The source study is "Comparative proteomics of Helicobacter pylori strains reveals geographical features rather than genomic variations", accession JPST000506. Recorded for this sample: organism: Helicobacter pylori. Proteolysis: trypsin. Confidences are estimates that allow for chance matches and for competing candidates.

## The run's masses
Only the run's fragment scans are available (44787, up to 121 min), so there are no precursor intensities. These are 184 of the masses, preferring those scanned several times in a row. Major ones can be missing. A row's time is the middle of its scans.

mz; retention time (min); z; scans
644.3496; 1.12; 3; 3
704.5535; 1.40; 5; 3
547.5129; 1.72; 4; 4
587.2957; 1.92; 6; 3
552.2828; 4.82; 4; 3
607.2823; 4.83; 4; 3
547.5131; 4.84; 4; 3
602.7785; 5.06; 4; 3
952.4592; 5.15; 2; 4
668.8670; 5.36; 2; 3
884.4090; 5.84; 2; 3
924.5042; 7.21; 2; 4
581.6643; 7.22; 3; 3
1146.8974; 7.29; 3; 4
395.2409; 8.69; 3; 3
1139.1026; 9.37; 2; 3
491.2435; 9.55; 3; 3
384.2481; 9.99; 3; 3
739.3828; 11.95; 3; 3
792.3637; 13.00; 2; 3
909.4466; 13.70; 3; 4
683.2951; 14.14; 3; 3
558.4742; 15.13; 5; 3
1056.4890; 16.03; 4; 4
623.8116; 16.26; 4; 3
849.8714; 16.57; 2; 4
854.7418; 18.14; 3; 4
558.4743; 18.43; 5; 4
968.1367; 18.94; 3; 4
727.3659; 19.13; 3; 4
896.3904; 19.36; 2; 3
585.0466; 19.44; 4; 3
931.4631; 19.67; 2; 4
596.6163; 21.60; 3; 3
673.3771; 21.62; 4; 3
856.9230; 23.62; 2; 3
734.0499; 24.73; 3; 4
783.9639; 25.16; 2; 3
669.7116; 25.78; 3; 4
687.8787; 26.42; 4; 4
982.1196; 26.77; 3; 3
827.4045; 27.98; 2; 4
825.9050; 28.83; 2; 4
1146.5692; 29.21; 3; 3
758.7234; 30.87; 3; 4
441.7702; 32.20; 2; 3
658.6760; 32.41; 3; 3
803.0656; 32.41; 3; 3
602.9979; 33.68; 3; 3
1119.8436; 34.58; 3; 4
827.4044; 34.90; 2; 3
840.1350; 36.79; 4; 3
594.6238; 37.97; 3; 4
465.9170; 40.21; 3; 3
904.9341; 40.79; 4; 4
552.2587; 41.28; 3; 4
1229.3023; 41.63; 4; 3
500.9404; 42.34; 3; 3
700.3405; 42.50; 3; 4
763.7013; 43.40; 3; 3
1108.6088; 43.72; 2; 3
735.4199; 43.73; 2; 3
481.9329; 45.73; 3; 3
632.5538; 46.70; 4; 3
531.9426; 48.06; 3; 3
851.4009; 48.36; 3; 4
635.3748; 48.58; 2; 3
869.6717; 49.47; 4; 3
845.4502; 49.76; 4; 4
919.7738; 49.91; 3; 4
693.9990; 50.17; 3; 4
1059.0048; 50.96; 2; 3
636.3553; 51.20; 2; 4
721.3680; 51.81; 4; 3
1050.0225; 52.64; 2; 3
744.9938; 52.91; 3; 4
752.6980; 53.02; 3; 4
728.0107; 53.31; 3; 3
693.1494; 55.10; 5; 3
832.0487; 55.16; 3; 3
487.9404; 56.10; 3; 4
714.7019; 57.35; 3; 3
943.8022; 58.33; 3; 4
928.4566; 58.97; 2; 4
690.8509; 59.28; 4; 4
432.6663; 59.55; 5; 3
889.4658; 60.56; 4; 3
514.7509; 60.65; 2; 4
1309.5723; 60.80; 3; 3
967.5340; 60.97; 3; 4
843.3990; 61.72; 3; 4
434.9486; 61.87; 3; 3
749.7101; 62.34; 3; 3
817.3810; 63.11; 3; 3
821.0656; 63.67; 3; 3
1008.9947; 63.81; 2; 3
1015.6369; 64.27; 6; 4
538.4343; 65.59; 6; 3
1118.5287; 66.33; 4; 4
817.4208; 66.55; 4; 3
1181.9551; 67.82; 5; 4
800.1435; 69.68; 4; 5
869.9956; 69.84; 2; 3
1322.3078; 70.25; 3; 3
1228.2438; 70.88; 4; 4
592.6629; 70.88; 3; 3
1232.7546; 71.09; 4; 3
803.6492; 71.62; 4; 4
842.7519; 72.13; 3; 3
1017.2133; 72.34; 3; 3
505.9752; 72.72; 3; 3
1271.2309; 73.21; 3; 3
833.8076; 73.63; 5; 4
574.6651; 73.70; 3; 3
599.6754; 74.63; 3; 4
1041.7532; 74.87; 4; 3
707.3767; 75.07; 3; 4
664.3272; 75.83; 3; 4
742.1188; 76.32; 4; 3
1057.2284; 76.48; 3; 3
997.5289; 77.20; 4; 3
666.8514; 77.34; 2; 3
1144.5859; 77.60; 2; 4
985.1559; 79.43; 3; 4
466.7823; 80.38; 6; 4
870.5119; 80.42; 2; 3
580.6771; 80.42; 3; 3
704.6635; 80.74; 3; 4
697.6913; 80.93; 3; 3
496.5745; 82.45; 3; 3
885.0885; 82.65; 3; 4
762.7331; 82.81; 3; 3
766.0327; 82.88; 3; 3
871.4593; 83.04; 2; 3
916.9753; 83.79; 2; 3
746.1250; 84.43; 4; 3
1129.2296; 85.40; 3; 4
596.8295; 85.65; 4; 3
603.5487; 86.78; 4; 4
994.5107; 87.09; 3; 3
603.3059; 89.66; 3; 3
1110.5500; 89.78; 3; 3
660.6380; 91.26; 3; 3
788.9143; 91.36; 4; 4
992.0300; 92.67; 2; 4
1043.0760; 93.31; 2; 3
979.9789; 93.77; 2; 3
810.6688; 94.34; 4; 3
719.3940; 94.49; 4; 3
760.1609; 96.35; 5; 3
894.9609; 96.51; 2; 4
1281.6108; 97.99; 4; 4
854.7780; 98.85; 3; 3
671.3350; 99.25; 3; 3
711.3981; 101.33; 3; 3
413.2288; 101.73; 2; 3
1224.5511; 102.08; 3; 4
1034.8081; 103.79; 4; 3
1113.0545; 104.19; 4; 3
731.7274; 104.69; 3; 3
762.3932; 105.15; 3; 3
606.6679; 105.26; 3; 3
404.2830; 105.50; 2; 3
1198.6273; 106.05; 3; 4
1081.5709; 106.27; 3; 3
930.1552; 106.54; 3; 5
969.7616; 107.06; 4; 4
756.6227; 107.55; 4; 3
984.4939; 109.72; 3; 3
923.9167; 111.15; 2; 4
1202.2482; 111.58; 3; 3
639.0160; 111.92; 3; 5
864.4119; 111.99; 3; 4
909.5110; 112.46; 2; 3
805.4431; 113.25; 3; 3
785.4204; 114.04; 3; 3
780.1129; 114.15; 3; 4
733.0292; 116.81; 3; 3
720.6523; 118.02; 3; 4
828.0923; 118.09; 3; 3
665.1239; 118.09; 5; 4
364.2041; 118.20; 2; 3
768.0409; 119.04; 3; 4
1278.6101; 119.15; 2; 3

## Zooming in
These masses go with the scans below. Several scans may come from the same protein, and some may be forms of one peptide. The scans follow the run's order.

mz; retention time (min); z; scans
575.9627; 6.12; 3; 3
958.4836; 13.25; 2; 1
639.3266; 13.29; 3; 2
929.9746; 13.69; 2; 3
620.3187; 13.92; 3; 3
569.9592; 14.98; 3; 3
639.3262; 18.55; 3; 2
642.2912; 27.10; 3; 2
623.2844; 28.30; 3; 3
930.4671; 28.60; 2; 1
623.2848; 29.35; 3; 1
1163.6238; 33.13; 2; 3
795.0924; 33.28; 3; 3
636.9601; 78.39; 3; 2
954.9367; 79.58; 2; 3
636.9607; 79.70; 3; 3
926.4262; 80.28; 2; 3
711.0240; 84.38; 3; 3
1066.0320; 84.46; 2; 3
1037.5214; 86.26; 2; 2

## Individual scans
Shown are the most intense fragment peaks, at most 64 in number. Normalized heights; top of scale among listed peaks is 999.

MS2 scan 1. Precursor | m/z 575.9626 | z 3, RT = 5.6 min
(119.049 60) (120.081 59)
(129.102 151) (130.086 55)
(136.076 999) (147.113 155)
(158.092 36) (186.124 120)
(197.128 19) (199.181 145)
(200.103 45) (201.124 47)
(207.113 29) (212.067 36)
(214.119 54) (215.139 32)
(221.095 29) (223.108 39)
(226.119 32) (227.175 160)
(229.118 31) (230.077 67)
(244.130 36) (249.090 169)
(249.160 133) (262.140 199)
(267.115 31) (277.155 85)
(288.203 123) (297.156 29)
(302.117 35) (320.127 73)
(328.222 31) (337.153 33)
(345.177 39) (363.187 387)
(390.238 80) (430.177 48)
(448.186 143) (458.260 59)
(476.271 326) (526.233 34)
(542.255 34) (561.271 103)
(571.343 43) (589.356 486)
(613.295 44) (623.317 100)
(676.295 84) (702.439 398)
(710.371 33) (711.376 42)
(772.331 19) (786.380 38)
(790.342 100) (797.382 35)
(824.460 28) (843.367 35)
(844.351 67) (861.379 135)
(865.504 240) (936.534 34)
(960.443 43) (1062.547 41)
ID: M[Oxidation]TAQLDNAYILLTDK
Confidence in the match: very strong
Competing matches: none
Protein: Chaperonin GroEL (groEL, P42383)
Peaks accounted for: y1 at 147.113; y2 at 262.140; y3 at 363.187; y4 at 476.271; y5 at 589.356; y6 at 702.439; y7 at 865.504; y8 at 936.534; b2 at 249.090; b3 at 320.127; b4 at 448.186; b5 at 561.271; b6 at 676.295; b7 at 790.342; b8 at 861.379; y1-H2O at 129.102; y1-NH3 at 130.086; y2-H2O at 244.130; y3-H2O at 345.177; y4-H2O at 458.260; y5-H2O at 571.343; b3-H2O at 302.117; b4-H2O at 430.177; b7-H2O at 772.331; b8-CH4SO at 797.382; b8-H2O at 843.367; b8-NH3 at 844.351; b9-CH4SO at 960.443; a2 at 221.095; internal-LT-H2O at 197.128; internal-IL-CO at 199.181; internal-AQ at 200.103; internal-LD-CO at 201.124; internal-LT at 215.139; internal-IL at 227.175; internal-LD at 229.118; internal-DN at 230.077; internal-YI-CO at 249.160; internal-YI at 277.155; internal-LLT at 328.222; internal-YIL at 390.238; immonium Y at 136.076

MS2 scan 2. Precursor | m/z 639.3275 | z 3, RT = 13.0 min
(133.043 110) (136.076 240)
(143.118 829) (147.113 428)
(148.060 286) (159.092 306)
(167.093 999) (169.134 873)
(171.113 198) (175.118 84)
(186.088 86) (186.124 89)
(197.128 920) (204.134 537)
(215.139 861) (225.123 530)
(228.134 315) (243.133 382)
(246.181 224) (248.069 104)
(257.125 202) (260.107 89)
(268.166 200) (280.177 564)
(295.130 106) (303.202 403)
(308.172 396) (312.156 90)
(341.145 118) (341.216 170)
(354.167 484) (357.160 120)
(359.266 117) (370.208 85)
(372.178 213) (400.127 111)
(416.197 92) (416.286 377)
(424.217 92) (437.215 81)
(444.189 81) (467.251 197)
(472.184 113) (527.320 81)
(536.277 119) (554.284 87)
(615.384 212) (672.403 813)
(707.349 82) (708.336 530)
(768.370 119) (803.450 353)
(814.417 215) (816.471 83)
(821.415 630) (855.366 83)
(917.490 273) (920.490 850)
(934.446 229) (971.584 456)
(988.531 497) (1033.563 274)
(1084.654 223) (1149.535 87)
ID: EIELSC[Carbamidomethyl]PVANMGAQLVK[Carbamidomethyl]
Confidence in the match: moderate
Competing matches: none
Protein: Chaperonin GroEL (groEL, P42383), if the peptide is right
Peaks accounted for: y1 at 204.134; y2 at 303.202; y3 at 416.286; y5 at 615.384; y6 at 672.403; y7 at 803.450; y8 at 917.490; y9 at 988.531; b2 at 243.133; b3 at 372.178; y1-H2O at 186.124; y4-NH3 at 527.320; y13-H2O++ at 707.349; b2-H2O at 225.123; b3-H2O at 354.167; b4-H2O at 467.251; b5-H2O at 554.284; a2 at 215.139; internal-GAQ at 257.125; internal-MGA at 260.107; internal-PVA at 268.166; internal-QLV at 341.216; internal-C[Carbamidomethyl]PV at 357.160; internal-GAQL at 370.208; internal-VANM at 416.197; internal-SC[Carbamidomethyl]PV at 444.189; immonium C(cam) at 133.043

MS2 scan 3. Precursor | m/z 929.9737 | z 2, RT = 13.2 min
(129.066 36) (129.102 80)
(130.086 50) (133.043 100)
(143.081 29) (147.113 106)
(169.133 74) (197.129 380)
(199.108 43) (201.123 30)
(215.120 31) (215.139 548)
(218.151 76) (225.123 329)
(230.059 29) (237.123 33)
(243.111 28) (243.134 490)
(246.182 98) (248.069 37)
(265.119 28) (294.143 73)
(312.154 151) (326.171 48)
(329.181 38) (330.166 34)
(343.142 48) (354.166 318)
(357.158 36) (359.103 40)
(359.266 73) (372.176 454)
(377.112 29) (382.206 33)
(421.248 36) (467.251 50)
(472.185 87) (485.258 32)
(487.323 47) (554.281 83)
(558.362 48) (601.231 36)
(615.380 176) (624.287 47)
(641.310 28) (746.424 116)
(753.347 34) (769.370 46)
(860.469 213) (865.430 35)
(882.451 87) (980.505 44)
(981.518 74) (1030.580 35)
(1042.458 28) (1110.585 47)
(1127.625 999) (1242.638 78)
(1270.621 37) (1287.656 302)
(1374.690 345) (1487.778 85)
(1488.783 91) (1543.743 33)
ID: EIELSC[Carbamidomethyl]PVANMGAQLVK
Confidence in the match: very strong
Competing matches: none
Protein: Chaperonin GroEL (groEL, P42383)
Peaks accounted for: y1 at 147.113; y2 at 246.182; y3 at 359.266; y4 at 487.323; y5 at 558.362; y6 at 615.380; y7 at 746.424; y8 at 860.469; y10 at 1030.580; y11 at 1127.625; y12 at 1287.656; y13 at 1374.690; y14 at 1487.778; b2 at 243.134; b3 at 372.176; b4 at 485.258; y1-H2O at 129.102; y1-NH3 at 130.086; y12-NH3 at 1270.621; b2-H2O at 225.123; b3-H2O at 354.166; b4-H2O at 467.251; b5-H2O at 554.281; a2 at 215.139; internal-GA at 129.066; internal-PV-CO at 169.133; internal-PV at 197.129; internal-LS at 201.123; internal-SC[Carbamidomethyl]-H2O at 230.059; internal-SC[Carbamidomethyl] at 248.069; internal-ELS-H2O at 312.154; internal-ELS at 330.166; internal-C[Carbamidomethyl]PV at 357.158; internal-PVAN at 382.206; immonium C(cam) at 133.043; y14 isotope at 1488.783

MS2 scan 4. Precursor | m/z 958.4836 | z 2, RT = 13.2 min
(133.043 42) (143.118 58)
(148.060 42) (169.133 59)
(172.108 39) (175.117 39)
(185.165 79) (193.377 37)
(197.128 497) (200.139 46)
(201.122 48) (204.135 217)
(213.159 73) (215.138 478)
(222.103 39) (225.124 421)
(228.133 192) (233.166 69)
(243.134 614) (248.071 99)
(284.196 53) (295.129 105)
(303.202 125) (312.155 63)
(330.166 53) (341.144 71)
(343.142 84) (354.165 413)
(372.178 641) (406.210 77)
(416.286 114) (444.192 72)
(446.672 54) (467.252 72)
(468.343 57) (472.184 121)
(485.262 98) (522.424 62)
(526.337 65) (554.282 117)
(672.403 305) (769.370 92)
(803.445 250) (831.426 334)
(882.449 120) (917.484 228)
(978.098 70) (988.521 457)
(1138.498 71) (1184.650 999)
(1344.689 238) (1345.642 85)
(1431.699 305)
ID: not identified

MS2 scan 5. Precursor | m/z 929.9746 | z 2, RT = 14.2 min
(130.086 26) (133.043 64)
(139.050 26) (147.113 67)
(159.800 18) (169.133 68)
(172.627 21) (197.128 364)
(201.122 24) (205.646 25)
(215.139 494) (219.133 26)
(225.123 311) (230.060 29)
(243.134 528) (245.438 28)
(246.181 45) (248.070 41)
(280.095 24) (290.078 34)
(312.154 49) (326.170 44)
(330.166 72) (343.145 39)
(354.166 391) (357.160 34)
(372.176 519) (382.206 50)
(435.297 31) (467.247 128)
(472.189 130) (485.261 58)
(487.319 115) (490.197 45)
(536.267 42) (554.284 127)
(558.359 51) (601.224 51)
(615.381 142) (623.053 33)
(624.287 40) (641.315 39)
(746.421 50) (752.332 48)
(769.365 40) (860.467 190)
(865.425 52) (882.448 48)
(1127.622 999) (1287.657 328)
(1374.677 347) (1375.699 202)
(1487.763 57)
Same precursor as scan 3. The peaks in common include that scan's y5, y6, y7, y8, y11, y12, y13 and y14.
ID: EIELSC[Carbamidomethyl]PVANMGAQLVK
Confidence in the match: very strong
Competing matches: none
Protein: Chaperonin GroEL (groEL, P42383)
Peaks accounted for: y1 at 147.113; y2 at 246.181; y4 at 487.319; y5 at 558.359; y6 at 615.381; y7 at 746.421; y8 at 860.467; y11 at 1127.622; y12 at 1287.657; y13 at 1374.677; y14 at 1487.763; b2 at 243.134; b3 at 372.176; b4 at 485.261; y1-NH3 at 130.086; b2-H2O at 225.123; b3-H2O at 354.166; b4-H2O at 467.247; b5-H2O at 554.284; a2 at 215.139; internal-PV-CO at 169.133; internal-PV at 197.128; internal-LS at 201.122; internal-SC[Carbamidomethyl]-H2O at 230.060; internal-SC[Carbamidomethyl] at 248.070; internal-ELS-H2O at 312.154; internal-ELS at 330.166; internal-C[Carbamidomethyl]PV at 357.160; internal-PVAN at 382.206; internal-ELSC[Carbamidomethyl] at 490.197; immonium C(cam) at 133.043

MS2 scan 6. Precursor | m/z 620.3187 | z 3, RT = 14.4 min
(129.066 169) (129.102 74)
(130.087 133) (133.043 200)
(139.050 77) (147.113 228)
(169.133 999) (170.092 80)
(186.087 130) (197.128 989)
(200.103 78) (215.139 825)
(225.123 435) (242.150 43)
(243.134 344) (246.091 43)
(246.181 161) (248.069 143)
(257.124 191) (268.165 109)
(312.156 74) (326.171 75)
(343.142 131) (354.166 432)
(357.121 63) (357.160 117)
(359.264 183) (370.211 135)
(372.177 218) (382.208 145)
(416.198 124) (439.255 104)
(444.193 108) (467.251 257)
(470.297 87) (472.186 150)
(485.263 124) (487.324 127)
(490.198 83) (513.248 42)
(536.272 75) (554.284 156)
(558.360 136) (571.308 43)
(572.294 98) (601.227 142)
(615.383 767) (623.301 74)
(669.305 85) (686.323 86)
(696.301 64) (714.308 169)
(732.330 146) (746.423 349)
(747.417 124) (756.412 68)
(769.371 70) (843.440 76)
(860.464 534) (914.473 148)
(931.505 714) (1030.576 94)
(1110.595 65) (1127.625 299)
The same neutral mass as scan 5, at another charge and at about the same time. Shared peaks include that scan's y1, y2, y4, y5, y6, y7, y8 and y11.
ID: EIELSC[Carbamidomethyl]PVANMGAQLVK
Confidence in the match: very strong
Competing matches: none
Protein: Chaperonin GroEL (groEL, P42383)
Peaks accounted for: y1 at 147.113; y2 at 246.181; y3 at 359.264; y4 at 487.324; y5 at 558.360; y6 at 615.383; y7 at 746.423; y8 at 860.464; y9 at 931.505; y10 at 1030.576; y11 at 1127.625; b2 at 243.134; b3 at 372.177; b4 at 485.263; b5 at 572.294; b6 at 732.330; y1-H2O at 129.102; y1-NH3 at 130.087; y4-NH3 at 470.297; y8-NH3 at 843.440; y9-NH3 at 914.473; y11-NH3 at 1110.595; b2-H2O at 225.123; b3-H2O at 354.166; b4-H2O at 467.251; b5-H2O at 554.284; b6-H2O at 714.308; a2 at 215.139; internal-GA at 129.066; internal-PV-CO at 169.133; internal-AN at 186.087; internal-PV at 197.128; internal-AQ at 200.103; internal-QL at 242.150; internal-NM at 246.091; internal-SC[Carbamidomethyl] at 248.069; internal-GAQ at 257.124; internal-PVA at 268.165; internal-C[Carbamidomethyl]PV at 357.160; internal-GAQL at 370.211; internal-PVAN at 382.208; internal-VANM at 416.198; internal-SC[Carbamidomethyl]PV at 444.193; internal-ELSC[Carbamidomethyl] at 490.198; internal-PVANM at 513.248; immonium C(cam) at 133.043

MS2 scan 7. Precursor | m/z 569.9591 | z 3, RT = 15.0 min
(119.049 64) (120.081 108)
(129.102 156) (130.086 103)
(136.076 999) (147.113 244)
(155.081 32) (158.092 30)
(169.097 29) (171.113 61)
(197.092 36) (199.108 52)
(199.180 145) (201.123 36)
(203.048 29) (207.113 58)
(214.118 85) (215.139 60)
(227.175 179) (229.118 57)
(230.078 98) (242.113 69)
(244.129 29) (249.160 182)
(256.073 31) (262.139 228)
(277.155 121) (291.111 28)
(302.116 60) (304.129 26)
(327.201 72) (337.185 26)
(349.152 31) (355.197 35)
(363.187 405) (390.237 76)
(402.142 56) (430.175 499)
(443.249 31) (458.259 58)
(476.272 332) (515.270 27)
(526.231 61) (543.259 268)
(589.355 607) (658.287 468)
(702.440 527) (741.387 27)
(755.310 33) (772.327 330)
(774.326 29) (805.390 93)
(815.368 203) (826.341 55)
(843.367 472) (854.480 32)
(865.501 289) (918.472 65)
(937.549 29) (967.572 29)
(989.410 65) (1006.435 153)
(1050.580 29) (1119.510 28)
Against scan 1, the neutral mass is about 18.01 Da lighter. Shared peaks include that scan's y1, y2, y3, y4, y5, y6 and y7. Moved by the same mass: scan 1's b3 to 302.116, b4 to 430.175, b5 to 543.259, b6 to 658.287, b7 to 772.327.
ID: M[Oxidation]T[Dehydrated]AQLDNAYILLTDK
Confidence in the match: strong
Competing matches: none
Protein: Chaperonin GroEL (groEL, P42383)
Peaks accounted for: y1 at 147.113; y2 at 262.139; y3 at 363.187; y4 at 476.272; y5 at 589.355; y6 at 702.440; y7 at 865.501; y9 at 1050.580; b3 at 302.116; b4 at 430.175; b5 at 543.259; b6 at 658.287; b7 at 772.327; b8 at 843.367; b9 at 1006.435; b10 at 1119.510; y1-H2O at 129.102; y1-NH3 at 130.086; y2-H2O at 244.129; y4-H2O at 458.259; b5-NH3 at 526.231; b8-NH3 at 826.341; b9-NH3 at 989.410; a8 at 815.368; internal-T[Dehydrated]A at 155.081; internal-IL-CO at 199.180; internal-LD-CO at 201.123; internal-LT at 215.139; internal-IL at 227.175; internal-LD at 229.118; internal-DN at 230.078; internal-YI-CO at 249.160; internal-YI at 277.155; internal-NAY at 349.152; internal-YIL at 390.237; internal-LLTD at 443.249; immonium Y at 136.076

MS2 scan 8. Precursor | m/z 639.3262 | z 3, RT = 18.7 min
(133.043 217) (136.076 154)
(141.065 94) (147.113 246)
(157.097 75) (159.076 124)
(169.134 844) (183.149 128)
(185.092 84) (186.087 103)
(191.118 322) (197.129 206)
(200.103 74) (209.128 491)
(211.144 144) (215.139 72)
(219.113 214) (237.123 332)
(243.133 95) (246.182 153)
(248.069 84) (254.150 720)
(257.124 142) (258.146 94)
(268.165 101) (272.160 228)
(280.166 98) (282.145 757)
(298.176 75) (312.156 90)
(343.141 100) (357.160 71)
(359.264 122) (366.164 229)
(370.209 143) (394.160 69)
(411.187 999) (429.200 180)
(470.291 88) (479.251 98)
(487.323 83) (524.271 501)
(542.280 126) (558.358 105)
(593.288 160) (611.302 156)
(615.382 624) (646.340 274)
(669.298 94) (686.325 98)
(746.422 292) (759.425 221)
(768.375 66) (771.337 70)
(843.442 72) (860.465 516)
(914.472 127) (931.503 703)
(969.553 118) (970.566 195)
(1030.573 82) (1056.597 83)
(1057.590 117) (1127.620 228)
ID: E[Carbamidomethyl]IELSC[Carbamidomethyl]PVANMGAQLVK
Confidence in the match: very weak
Competing matches: EIE[Carbamidomethyl]LSC[Carbamidomethyl]PVANMGAQLVK, very weak; [Carbamidomethyl]-EIELSC[Carbamidomethyl]PVANMGAQLVK, very weak
Protein: Chaperonin GroEL (groEL, P42383), if the peptide is right
Peaks accounted for, taking the likeliest candidate: y1 at 147.113; y2 at 246.182; y3 at 359.264; y4 at 487.323; y5 at 558.358; y6 at 615.382; y7 at 746.422; y8 at 860.465; y9 at 931.503; y10 at 1030.573; y11 at 1127.620; b3 at 429.200; b4 at 542.280; y8-NH3 at 843.442; y9-NH3 at 914.472; b2-H2O at 282.145; b3-H2O at 411.187; b4-H2O at 524.271; b5-H2O at 611.302; b6-H2O at 771.337; a1 at 159.076; a2 at 272.160; internal-PV-CO at 169.134; internal-AN at 186.087; internal-PV at 197.129; internal-AQ at 200.103; internal-IE-CO at 215.139; internal-IE at 243.133; internal-SC[Carbamidomethyl] at 248.069; internal-GAQ at 257.124; internal-PVA at 268.165; internal-C[Carbamidomethyl]PV at 357.160; internal-GAQL at 370.209; immonium C(cam) at 133.043

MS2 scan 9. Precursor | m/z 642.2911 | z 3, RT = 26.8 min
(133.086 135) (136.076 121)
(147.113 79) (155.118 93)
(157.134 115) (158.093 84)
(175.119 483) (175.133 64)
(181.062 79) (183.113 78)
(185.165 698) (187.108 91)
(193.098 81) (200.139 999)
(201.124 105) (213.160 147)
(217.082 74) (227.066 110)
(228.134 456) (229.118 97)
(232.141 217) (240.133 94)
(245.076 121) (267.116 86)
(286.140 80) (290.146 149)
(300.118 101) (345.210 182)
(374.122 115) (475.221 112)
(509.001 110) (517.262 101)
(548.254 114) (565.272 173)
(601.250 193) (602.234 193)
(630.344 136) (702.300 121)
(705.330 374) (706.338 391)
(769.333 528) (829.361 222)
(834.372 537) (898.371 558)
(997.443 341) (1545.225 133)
ID: [Carbamidomethyl]-GIEDELDVVEGM[Oxidation]QFDR
Confidence in the match: moderate
Competing matches: none
Protein: Chaperonin GroEL (groEL, P42383), if the peptide is right
Peaks accounted for: y1 at 175.119; y2 at 290.146; y4 at 565.272; y6 at 769.333; y7 at 898.371; y8 at 997.443; b2 at 228.134; b5 at 601.250; b7 at 829.361; y1-NH3 at 158.093; y4-NH3 at 548.254; y6-CH4SO at 705.330; y7-CH4SO at 834.372; a2 at 200.139; internal-LD-CO at 201.124; internal-ED-CO at 217.082; internal-ED-H2O at 227.066; internal-LD at 229.118; internal-ED at 245.076; internal-VEG at 286.140; internal-EDE at 374.122

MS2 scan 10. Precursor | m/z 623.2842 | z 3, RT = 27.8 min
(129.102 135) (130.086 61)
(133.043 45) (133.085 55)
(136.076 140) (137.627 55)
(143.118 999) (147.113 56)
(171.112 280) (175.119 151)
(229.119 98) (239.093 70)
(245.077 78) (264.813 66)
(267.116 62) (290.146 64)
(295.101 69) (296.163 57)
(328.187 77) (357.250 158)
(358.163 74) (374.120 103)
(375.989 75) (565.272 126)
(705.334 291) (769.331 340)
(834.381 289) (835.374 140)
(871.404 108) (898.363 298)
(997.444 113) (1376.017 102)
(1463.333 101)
ID: GIEDELDVVEGM[Oxidation]QFDR
Confidence in the match: strong
Competing matches: none
Protein: Chaperonin GroEL (groEL, P42383)
Peaks accounted for: y1 at 175.119; y2 at 290.146; y4 at 565.272; y6 at 769.331; y7 at 898.363; y8 at 997.444; b2 at 171.112; b8 at 871.404; y6-CH4SO at 705.334; a2 at 143.118; internal-LD at 229.119; internal-ED at 245.077; internal-LDV at 328.187; internal-IED at 358.163; internal-EDE at 374.120

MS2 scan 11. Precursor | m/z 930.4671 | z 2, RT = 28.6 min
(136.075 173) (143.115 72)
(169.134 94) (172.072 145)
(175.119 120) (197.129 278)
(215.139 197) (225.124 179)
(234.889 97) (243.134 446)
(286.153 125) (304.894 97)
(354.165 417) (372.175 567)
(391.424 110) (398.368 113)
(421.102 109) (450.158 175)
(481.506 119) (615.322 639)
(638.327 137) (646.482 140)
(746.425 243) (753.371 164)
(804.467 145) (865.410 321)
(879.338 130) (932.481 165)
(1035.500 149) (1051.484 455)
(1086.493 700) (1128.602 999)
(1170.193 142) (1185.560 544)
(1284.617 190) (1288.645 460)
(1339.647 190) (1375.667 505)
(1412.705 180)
Compared with scan 5, this peptide measures about 0.98 Da heavier. Shared peaks include that scan's b2, b3 and y7. Moved by the same mass: that scan's y11 to 1128.602, y12 to 1288.645, y13 to 1375.667.
ID: EIELSC[Carbamidomethyl]PVAN[Deamidated]MGAQLVK
Confidence in the match: strong
Competing matches: none
Protein: Chaperonin GroEL (groEL, P42383)
Peaks accounted for: y7 at 746.425; y9 at 932.481; y11 at 1128.602; y12 at 1288.645; y13 at 1375.667; b2 at 243.134; b3 at 372.175; b2-H2O at 225.124; b3-H2O at 354.165; a2 at 215.139; internal-PV-CO at 169.134; internal-PV at 197.129

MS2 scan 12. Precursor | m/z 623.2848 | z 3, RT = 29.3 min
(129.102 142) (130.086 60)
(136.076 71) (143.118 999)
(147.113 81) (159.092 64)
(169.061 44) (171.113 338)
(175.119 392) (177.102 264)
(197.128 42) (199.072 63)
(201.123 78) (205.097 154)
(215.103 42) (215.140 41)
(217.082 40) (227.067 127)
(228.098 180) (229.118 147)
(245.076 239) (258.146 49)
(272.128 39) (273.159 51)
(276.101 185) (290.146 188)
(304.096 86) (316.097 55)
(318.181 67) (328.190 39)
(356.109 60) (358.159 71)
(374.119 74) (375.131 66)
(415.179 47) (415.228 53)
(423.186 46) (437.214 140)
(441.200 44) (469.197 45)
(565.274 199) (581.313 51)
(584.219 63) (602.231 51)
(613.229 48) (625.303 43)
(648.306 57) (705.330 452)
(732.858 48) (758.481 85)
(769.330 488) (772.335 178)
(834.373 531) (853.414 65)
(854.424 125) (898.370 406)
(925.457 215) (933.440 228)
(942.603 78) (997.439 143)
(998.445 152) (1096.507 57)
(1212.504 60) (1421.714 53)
The same precursor as scan 10, but 2 min later. Shared peaks include that scan's b2, y1, y2, y4, y6, y7 and y8.
ID: GIEDELDVVEGM[Oxidation]QFDR
Confidence in the match: very strong
Competing matches: none
Protein: Chaperonin GroEL (groEL, P42383)
Peaks accounted for: y1 at 175.119; y2 at 290.146; y3 at 437.214; y4 at 565.274; y6 at 769.330; y7 at 898.370; y8 at 997.439; y9 at 1096.507; b2 at 171.113; b4 at 415.179; b7 at 772.335; y5-CH4SO at 648.306; y6-CH4SO at 705.330; y7-CH4SO at 834.373; y8-CH4SO at 933.440; a2 at 143.118; internal-LD-CO at 201.123; internal-DV at 215.103; internal-ED-CO at 217.082; internal-ED-H2O at 227.067; internal-LD at 229.118; internal-ED at 245.076; internal-M[Oxidation]Q at 276.101; internal-EDE-H2O at 356.109; internal-IED at 358.159; internal-EDE at 374.119; y8 isotope at 998.445

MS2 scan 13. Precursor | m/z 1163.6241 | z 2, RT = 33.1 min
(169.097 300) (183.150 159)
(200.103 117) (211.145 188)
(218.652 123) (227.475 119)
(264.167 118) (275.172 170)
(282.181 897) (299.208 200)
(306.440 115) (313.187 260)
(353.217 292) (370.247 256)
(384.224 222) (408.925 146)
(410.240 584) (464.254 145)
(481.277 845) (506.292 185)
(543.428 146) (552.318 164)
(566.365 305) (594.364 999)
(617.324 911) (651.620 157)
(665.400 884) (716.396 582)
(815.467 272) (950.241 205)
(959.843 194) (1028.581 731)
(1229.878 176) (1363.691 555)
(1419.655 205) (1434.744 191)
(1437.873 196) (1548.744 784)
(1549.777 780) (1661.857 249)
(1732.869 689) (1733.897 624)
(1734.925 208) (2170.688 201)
ID: APLAQIAINAGYDGGVVVNEVQK
Confidence in the match: very strong
Competing matches: none
Protein: a variant or close relative of Chaperonin GroEL (groEL, P42383)
Peaks accounted for: y2 at 275.172; y5 at 617.324; y6 at 716.396; y7 at 815.467; y10 at 1028.581; y13 at 1363.691; y14 at 1434.744; y15 at 1548.744; y16 at 1661.857; y17 at 1732.869; b2 at 169.097; b3 at 282.181; b4 at 353.217; b5 at 481.277; b6 at 594.364; b7 at 665.400; b3-H2O at 264.167; b5-NH3 at 464.254; a6 at 566.365; internal-PL-CO at 183.150; internal-AQ at 200.103; internal-PL at 211.145; internal-LAQ at 313.187; internal-AQIA at 384.224; internal-PLAQ at 410.240

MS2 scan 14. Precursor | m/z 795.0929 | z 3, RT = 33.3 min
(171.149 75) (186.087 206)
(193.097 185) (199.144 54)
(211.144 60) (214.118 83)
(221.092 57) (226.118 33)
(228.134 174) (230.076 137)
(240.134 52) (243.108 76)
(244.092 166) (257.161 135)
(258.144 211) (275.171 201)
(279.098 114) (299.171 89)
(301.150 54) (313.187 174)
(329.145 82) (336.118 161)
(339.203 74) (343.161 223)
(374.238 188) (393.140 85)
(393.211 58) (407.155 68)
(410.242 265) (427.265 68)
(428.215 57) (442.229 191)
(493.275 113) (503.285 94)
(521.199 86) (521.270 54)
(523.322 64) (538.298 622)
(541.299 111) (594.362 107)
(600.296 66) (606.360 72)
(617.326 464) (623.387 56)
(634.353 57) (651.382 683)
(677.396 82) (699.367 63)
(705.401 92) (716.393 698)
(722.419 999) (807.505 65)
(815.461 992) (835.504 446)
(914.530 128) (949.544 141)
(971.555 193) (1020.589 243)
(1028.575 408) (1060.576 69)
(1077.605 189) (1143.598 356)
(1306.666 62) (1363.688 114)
Against scan 13, the neutral mass is about 57.02 Da heavier. The peaks in common include scan 13's y2, y5, y6, y7, y10 and y13. Shifted by that mass: scan 13's b2 to 226.118, b3 to 339.203, b4 to 410.242, b5 to 538.298, b6 to 651.382.
ID: [Carbamidomethyl]-APLAQIAINAGYDGGVVVNEVQK
Confidence in the match: moderate
Competing matches: none
Protein: a variant or close relative of Chaperonin GroEL (groEL, P42383), if the peptide is right
Peaks accounted for: y2 at 275.171; y3 at 374.238; y4 at 503.285; y5 at 617.326; y6 at 716.393; y7 at 815.461; y8 at 914.530; y9 at 971.555; y10 at 1028.575; y11 at 1143.598; y12 at 1306.666; y13 at 1363.688; b2 at 226.118; b3 at 339.203; b4 at 410.242; b5 at 538.298; b6 at 651.382; b7 at 722.419; b8 at 835.504; b9 at 949.544; b10 at 1020.589; b11 at 1077.605; y2-H2O at 257.161; y2-NH3 at 258.144; y5-NH3 at 600.296; y6-NH3 at 699.367; b5-NH3 at 521.270; b6-NH3 at 634.353; b7-NH3 at 705.401; b11-NH3 at 1060.576; a6 at 623.387; a8 at 807.505; internal-VV-CO at 171.149; internal-NA at 186.087; internal-GY-CO at 193.097; internal-VV at 199.144; internal-PL at 211.144; internal-VN at 214.118; internal-GY at 221.092; internal-IN at 228.134; internal-DGG at 230.076; internal-NAG at 243.108; internal-NE at 244.092; internal-YD at 279.098; internal-AIN at 299.171; internal-LAQ at 313.187; internal-DGGV at 329.145; internal-GYD at 336.118; internal-VNE at 343.161; internal-GYDG at 393.140; internal-AGYD at 407.155; internal-VVNE at 442.229; internal-PLAQI at 523.322; internal-PLAQIA at 594.362

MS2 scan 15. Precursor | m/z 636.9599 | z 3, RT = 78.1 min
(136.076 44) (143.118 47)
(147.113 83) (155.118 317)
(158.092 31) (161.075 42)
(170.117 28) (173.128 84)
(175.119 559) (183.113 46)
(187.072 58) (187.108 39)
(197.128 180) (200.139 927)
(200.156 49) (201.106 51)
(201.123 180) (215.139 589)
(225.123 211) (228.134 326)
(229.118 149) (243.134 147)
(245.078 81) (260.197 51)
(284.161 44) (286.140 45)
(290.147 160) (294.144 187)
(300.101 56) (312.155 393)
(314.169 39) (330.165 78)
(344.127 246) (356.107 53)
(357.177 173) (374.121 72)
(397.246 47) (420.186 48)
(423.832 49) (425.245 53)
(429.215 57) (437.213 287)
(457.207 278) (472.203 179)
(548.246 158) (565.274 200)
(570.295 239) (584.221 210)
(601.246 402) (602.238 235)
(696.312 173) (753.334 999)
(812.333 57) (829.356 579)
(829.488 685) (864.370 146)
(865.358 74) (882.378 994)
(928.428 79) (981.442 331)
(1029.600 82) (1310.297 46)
Against scan 12, this peptide measures about 41.03 Da heavier. Shared peaks include that scan's y1, y2, y3 and y4.
ID: [Carbamidomethyl]-GIEDELDVVEGMQFDR
Confidence in the match: moderate
Competing matches: none
Protein: Chaperonin GroEL (groEL, P42383), if the peptide is right
Peaks accounted for: y1 at 175.119; y2 at 290.147; y3 at 437.213; y4 at 565.274; y5 at 696.312; y6 at 753.334; y7 at 882.378; y8 at 981.442; b2 at 228.134; b3 at 357.177; b4 at 472.203; b5 at 601.246; b7 at 829.356; b8 at 928.428; y1-NH3 at 158.092; y3-NH3 at 420.186; y4-NH3 at 548.246; y7-H2O at 864.370; y7-NH3 at 865.358; a2 at 200.139; internal-EG at 187.072; internal-LD-CO at 201.123; internal-IE-CO at 215.139; internal-IE-H2O at 225.123; internal-LD at 229.118; internal-IE at 243.134; internal-ED at 245.078; internal-VEG at 286.140; internal-DVV at 314.169; internal-EDE-H2O at 356.107; internal-EDE at 374.121

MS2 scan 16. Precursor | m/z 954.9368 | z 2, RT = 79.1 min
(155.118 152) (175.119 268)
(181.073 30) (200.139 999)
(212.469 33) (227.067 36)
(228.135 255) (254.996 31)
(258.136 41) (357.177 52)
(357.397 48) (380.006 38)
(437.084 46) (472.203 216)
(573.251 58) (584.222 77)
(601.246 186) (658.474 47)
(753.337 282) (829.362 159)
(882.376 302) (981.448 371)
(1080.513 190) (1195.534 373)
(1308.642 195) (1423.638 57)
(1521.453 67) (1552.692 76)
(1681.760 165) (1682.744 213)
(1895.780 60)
ID: [Carbamidomethyl]-GIEDELDVVEGMQFDR
Confidence in the match: moderate
Competing matches: none
Protein: Chaperonin GroEL (groEL, P42383), if the peptide is right
Peaks accounted for: y1 at 175.119; y6 at 753.337; y7 at 882.376; y8 at 981.448; y9 at 1080.513; y10 at 1195.534; y11 at 1308.642; y13 at 1552.692; y14 at 1681.760; b2 at 228.135; b3 at 357.177; b4 at 472.203; b5 at 601.246; b7 at 829.362; a2 at 200.139; a5 at 573.251

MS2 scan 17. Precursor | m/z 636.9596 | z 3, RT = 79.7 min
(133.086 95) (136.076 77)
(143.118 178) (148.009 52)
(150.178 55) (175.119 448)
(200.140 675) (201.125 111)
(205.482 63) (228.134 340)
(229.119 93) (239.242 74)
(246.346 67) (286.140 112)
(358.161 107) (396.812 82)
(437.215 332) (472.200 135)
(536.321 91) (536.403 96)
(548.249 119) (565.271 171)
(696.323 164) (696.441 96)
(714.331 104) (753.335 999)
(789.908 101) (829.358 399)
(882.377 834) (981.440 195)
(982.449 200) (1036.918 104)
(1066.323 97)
Compared with scan 12, the neutral mass is about 41.02 Da heavier. Recurring here: scan 12's y1, y3 and y4.
ID: [Carbamidomethyl]-GIEDELDVVEGMQFDR
Confidence in the match: moderate
Competing matches: none
Protein: Chaperonin GroEL (groEL, P42383), if the peptide is right
Peaks accounted for: y1 at 175.119; y3 at 437.215; y4 at 565.271; y6 at 753.335; y7 at 882.377; y8 at 981.440; b2 at 228.134; b4 at 472.200; b6 at 714.331; b7 at 829.358; y4-NH3 at 548.249; a2 at 200.140; internal-LD-CO at 201.125; internal-LD at 229.119; internal-VEG at 286.140; internal-IED at 358.161; y8 isotope at 982.449

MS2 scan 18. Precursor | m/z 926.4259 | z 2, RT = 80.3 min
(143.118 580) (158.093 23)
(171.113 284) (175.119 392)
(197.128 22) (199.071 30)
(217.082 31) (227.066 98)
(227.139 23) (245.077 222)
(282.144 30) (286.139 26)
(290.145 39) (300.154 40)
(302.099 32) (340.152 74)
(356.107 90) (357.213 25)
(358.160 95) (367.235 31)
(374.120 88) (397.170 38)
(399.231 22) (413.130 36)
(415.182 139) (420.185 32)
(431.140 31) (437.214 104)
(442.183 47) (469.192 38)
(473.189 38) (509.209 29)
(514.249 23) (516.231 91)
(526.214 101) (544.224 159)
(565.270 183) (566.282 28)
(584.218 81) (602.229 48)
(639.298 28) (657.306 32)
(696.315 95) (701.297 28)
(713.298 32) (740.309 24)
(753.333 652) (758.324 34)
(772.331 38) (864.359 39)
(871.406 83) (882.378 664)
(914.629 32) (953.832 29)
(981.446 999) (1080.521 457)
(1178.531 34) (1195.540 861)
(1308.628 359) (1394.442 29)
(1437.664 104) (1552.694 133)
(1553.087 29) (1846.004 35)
Against scan 10, the neutral mass is about 15.99 Da lighter. Recurring here: that scan's b2, b8, y1, y2 and y4. Shifted by that mass: scan 10's y6 to 753.333, y7 to 882.378, y8 to 981.446.
ID: GIEDELDVVEGMQFDR
Confidence in the match: very strong
Competing matches: none
Protein: Chaperonin GroEL (groEL, P42383)
Peaks accounted for: y1 at 175.119; y2 at 290.145; y3 at 437.214; y4 at 565.270; y5 at 696.315; y6 at 753.333; y7 at 882.378; y8 at 981.446; y9 at 1080.521; y10 at 1195.540; y11 at 1308.628; y12 at 1437.664; y13 at 1552.694; b2 at 171.113; b3 at 300.154; b4 at 415.182; b5 at 544.224; b6 at 657.306; b7 at 772.331; b8 at 871.406; y1-NH3 at 158.093; y3-NH3 at 420.185; y7-H2O at 864.359; b3-H2O at 282.144; b4-H2O at 397.170; b5-H2O at 526.214; b6-H2O at 639.298; a2 at 143.118; a5 at 516.231; internal-ED-CO at 217.082; internal-ED-H2O at 227.066; internal-ED at 245.077; internal-VEG at 286.139; internal-IED-H2O at 340.152; internal-EDE-H2O at 356.107; internal-IED at 358.160; internal-EDE at 374.120; internal-DELD at 473.189

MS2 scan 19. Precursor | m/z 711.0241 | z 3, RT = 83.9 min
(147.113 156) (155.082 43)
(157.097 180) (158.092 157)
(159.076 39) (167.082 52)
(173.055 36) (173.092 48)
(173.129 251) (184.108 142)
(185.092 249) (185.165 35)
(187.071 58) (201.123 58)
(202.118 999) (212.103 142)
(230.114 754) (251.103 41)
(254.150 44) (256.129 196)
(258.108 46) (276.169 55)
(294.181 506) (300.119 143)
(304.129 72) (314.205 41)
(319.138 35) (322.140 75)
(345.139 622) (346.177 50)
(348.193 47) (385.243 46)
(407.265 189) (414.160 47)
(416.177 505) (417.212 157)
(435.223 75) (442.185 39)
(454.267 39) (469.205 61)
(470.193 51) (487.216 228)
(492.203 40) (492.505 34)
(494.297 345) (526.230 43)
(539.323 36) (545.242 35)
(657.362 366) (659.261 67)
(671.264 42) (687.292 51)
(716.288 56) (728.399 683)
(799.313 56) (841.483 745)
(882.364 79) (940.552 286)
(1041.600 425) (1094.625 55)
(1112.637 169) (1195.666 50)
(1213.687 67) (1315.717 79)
ID: [Carbamidomethyl]-TADAAGDGTTTATVLAYSIFK
Confidence in the match: strong
Competing matches: none
Protein: Chaperonin GroEL (groEL, P42383)
Peaks accounted for: y1 at 147.113; y2 at 294.181; y3 at 407.265; y4 at 494.297; y5 at 657.362; y6 at 728.399; y7 at 841.483; y8 at 940.552; y9 at 1041.600; y10 at 1112.637; y11 at 1213.687; b1 at 159.076; b2 at 230.114; b3 at 345.139; b4 at 416.177; b5 at 487.216; b7 at 659.261; b8 at 716.288; y2-H2O at 276.169; y10-H2O at 1094.625; y11-H2O at 1195.666; b2-H2O at 212.103; b5-H2O at 469.205; b6-H2O at 526.230; b9-H2O at 799.313; a2 at 202.118; internal-TA-H2O at 155.082; internal-GD at 173.055; internal-TA at 173.092; internal-TV-CO at 173.129; internal-AD at 187.071; internal-TV at 201.123; internal-YS at 251.103; internal-ADA at 258.108; internal-AYS-H2O at 304.129; internal-AYS at 322.140; internal-LAY at 348.193; internal-ATVL at 385.243; internal-LAYS at 435.223

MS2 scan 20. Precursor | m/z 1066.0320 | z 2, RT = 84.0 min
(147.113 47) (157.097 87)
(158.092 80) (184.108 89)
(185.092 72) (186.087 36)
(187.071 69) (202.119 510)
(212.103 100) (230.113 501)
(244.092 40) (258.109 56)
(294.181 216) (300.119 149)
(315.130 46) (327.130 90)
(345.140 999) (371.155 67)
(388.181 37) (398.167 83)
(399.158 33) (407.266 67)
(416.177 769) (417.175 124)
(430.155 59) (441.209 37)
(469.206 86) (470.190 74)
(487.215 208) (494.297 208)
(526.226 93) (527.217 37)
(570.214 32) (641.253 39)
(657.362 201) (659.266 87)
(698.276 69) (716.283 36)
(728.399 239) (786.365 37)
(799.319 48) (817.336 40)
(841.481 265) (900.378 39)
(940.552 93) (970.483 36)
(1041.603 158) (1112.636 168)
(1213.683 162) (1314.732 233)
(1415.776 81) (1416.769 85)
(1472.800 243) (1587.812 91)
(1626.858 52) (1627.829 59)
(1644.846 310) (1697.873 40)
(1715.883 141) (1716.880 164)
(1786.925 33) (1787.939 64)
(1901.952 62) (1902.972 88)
The same neutral mass and time as scan 19, whose y4, y5, y6, y7, y8, y9, y10 and y11 are here too. So it is probably the same peptide, though this scan can't settle it alone.
ID: unknown

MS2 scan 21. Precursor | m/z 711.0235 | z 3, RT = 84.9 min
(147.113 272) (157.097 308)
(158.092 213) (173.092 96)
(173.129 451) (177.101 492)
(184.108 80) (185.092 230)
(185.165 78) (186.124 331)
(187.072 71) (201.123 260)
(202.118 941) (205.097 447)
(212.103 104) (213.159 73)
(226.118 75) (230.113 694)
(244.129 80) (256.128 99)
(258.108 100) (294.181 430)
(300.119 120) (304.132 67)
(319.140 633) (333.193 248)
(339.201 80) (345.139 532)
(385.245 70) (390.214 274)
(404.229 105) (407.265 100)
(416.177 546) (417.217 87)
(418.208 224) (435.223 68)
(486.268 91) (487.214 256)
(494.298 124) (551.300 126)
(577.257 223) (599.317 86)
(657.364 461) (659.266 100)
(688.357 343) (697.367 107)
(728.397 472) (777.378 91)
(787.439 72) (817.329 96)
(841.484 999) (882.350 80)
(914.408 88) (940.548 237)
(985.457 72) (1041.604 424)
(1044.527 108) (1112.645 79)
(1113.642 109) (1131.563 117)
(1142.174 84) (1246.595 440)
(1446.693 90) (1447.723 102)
The same precursor as scan 19. The peaks in common include that scan's y3, y4, y5, y6, y7, y8, y9 and y10.
ID: [Carbamidomethyl]-TADAAGDGTTTATVLAYSIFK
Confidence in the match: moderate
Competing matches: none
Protein: Chaperonin GroEL (groEL, P42383), if the peptide is right
Peaks accounted for: y1 at 147.113; y2 at 294.181; y3 at 407.265; y4 at 494.298; y5 at 657.364; y6 at 728.397; y7 at 841.484; y8 at 940.548; y9 at 1041.604; y10 at 1112.645; b2 at 230.113; b3 at 345.139; b4 at 416.177; b5 at 487.214; b7 at 659.266; b9 at 817.329; b2-H2O at 212.103; a2 at 202.118; internal-TA at 173.092; internal-TV-CO at 173.129; internal-VL-CO at 185.165; internal-AD at 187.072; internal-TV at 201.123; internal-VL at 213.159; internal-ADA at 258.108; internal-ATVL at 385.245; internal-LAYS at 435.223; y10 isotope at 1113.642

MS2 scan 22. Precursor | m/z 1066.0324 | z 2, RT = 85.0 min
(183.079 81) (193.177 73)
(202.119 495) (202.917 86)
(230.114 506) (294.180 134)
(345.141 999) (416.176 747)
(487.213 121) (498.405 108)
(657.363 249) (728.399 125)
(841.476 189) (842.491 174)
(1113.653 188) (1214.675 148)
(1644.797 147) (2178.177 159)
ID: [Carbamidomethyl]-TADAAGDGTTTATVLAYSIFK
Confidence in the match: weak
Competing matches: none
Protein: Chaperonin GroEL (groEL, P42383), if the peptide is right
Peaks accounted for: y2 at 294.180; y5 at 657.363; y6 at 728.399; y7 at 841.476; b2 at 230.114; b3 at 345.141; b4 at 416.176; b5 at 487.213; a2 at 202.119

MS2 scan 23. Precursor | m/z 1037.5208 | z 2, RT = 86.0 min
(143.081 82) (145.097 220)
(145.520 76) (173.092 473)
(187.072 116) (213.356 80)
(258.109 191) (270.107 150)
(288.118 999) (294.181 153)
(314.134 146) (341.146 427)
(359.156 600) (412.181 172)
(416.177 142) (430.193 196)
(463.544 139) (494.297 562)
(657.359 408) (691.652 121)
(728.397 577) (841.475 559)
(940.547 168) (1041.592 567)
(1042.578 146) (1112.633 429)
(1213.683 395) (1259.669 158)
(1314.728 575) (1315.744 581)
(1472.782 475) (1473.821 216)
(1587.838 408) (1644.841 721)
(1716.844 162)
Against scan 19, the neutral mass is about 57.02 Da lighter. The peaks in common include scan 19's y4, y5, y6, y7, y8, y9, y10 and y11. Shifted by that mass: that scan's b2 to 173.092, b3 to 288.118, b4 to 359.156, b5 to 430.193.
ID: TADAAGDGTTTATVLAYSIFK
Confidence in the match: very strong
Competing matches: none
Protein: Chaperonin GroEL (groEL, P42383)
Peaks accounted for: y2 at 294.181; y4 at 494.297; y5 at 657.359; y6 at 728.397; y7 at 841.475; y8 at 940.547; y9 at 1041.592; y10 at 1112.633; y11 at 1213.683; y12 at 1314.728; y15 at 1587.838; y16 at 1644.841; b2 at 173.092; b3 at 288.118; b4 at 359.156; b5 at 430.193; b3-H2O at 270.107; b4-H2O at 341.146; b5-H2O at 412.181; a2 at 145.097; internal-AA at 143.081; internal-AD at 187.072; internal-ADA at 258.109

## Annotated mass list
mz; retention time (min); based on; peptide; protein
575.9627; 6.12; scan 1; M[Oxidation]TAQLDNAYILLTDK; groEL
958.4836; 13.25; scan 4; not assigned; -
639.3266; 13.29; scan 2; EIELSC[Carbamidomethyl]PVANMGAQLVK[Carbamidomethyl] (uncertain); groEL, if the peptide is right
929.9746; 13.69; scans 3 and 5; EIELSC[Carbamidomethyl]PVANMGAQLVK; groEL
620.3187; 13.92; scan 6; EIELSC[Carbamidomethyl]PVANMGAQLVK; groEL
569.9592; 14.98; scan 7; M[Oxidation]T[Dehydrated]AQLDNAYILLTDK; groEL
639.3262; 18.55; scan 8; E[Carbamidomethyl]IELSC[Carbamidomethyl]PVANMGAQLVK (only a guess); groEL, if the peptide is right
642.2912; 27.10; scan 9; [Carbamidomethyl]-GIEDELDVVEGM[Oxidation]QFDR (uncertain); groEL, if the peptide is right
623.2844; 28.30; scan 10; GIEDELDVVEGM[Oxidation]QFDR; groEL
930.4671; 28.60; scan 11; EIELSC[Carbamidomethyl]PVAN[Deamidated]MGAQLVK; groEL
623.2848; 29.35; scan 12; GIEDELDVVEGM[Oxidation]QFDR; groEL
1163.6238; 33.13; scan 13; APLAQIAINAGYDGGVVVNEVQK; a variant or close relative of groEL
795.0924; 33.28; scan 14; [Carbamidomethyl]-APLAQIAINAGYDGGVVVNEVQK (uncertain); a variant or close relative of groEL, if the peptide is right
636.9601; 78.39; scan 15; [Carbamidomethyl]-GIEDELDVVEGMQFDR (uncertain); groEL, if the peptide is right
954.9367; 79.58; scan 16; [Carbamidomethyl]-GIEDELDVVEGMQFDR (uncertain); groEL, if the peptide is right
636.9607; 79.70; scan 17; [Carbamidomethyl]-GIEDELDVVEGMQFDR (uncertain); groEL, if the peptide is right
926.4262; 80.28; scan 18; GIEDELDVVEGMQFDR; groEL
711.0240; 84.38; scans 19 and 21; [Carbamidomethyl]-TADAAGDGTTTATVLAYSIFK; groEL
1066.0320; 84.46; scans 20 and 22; [Carbamidomethyl]-TADAAGDGTTTATVLAYSIFK (only a guess); groEL, if the peptide is right
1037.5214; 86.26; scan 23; TADAAGDGTTTATVLAYSIFK; groEL

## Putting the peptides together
- Scans 1, 3, 5, 6, 7, 10, 11, 12, 13, 18, 19 and 23: 5 peptides of Chaperonin GroEL (groEL, P42383) or of its close relatives. Scans 2, 8, 9, 14, 15, 16, 17, 21 and 22 may belong here too.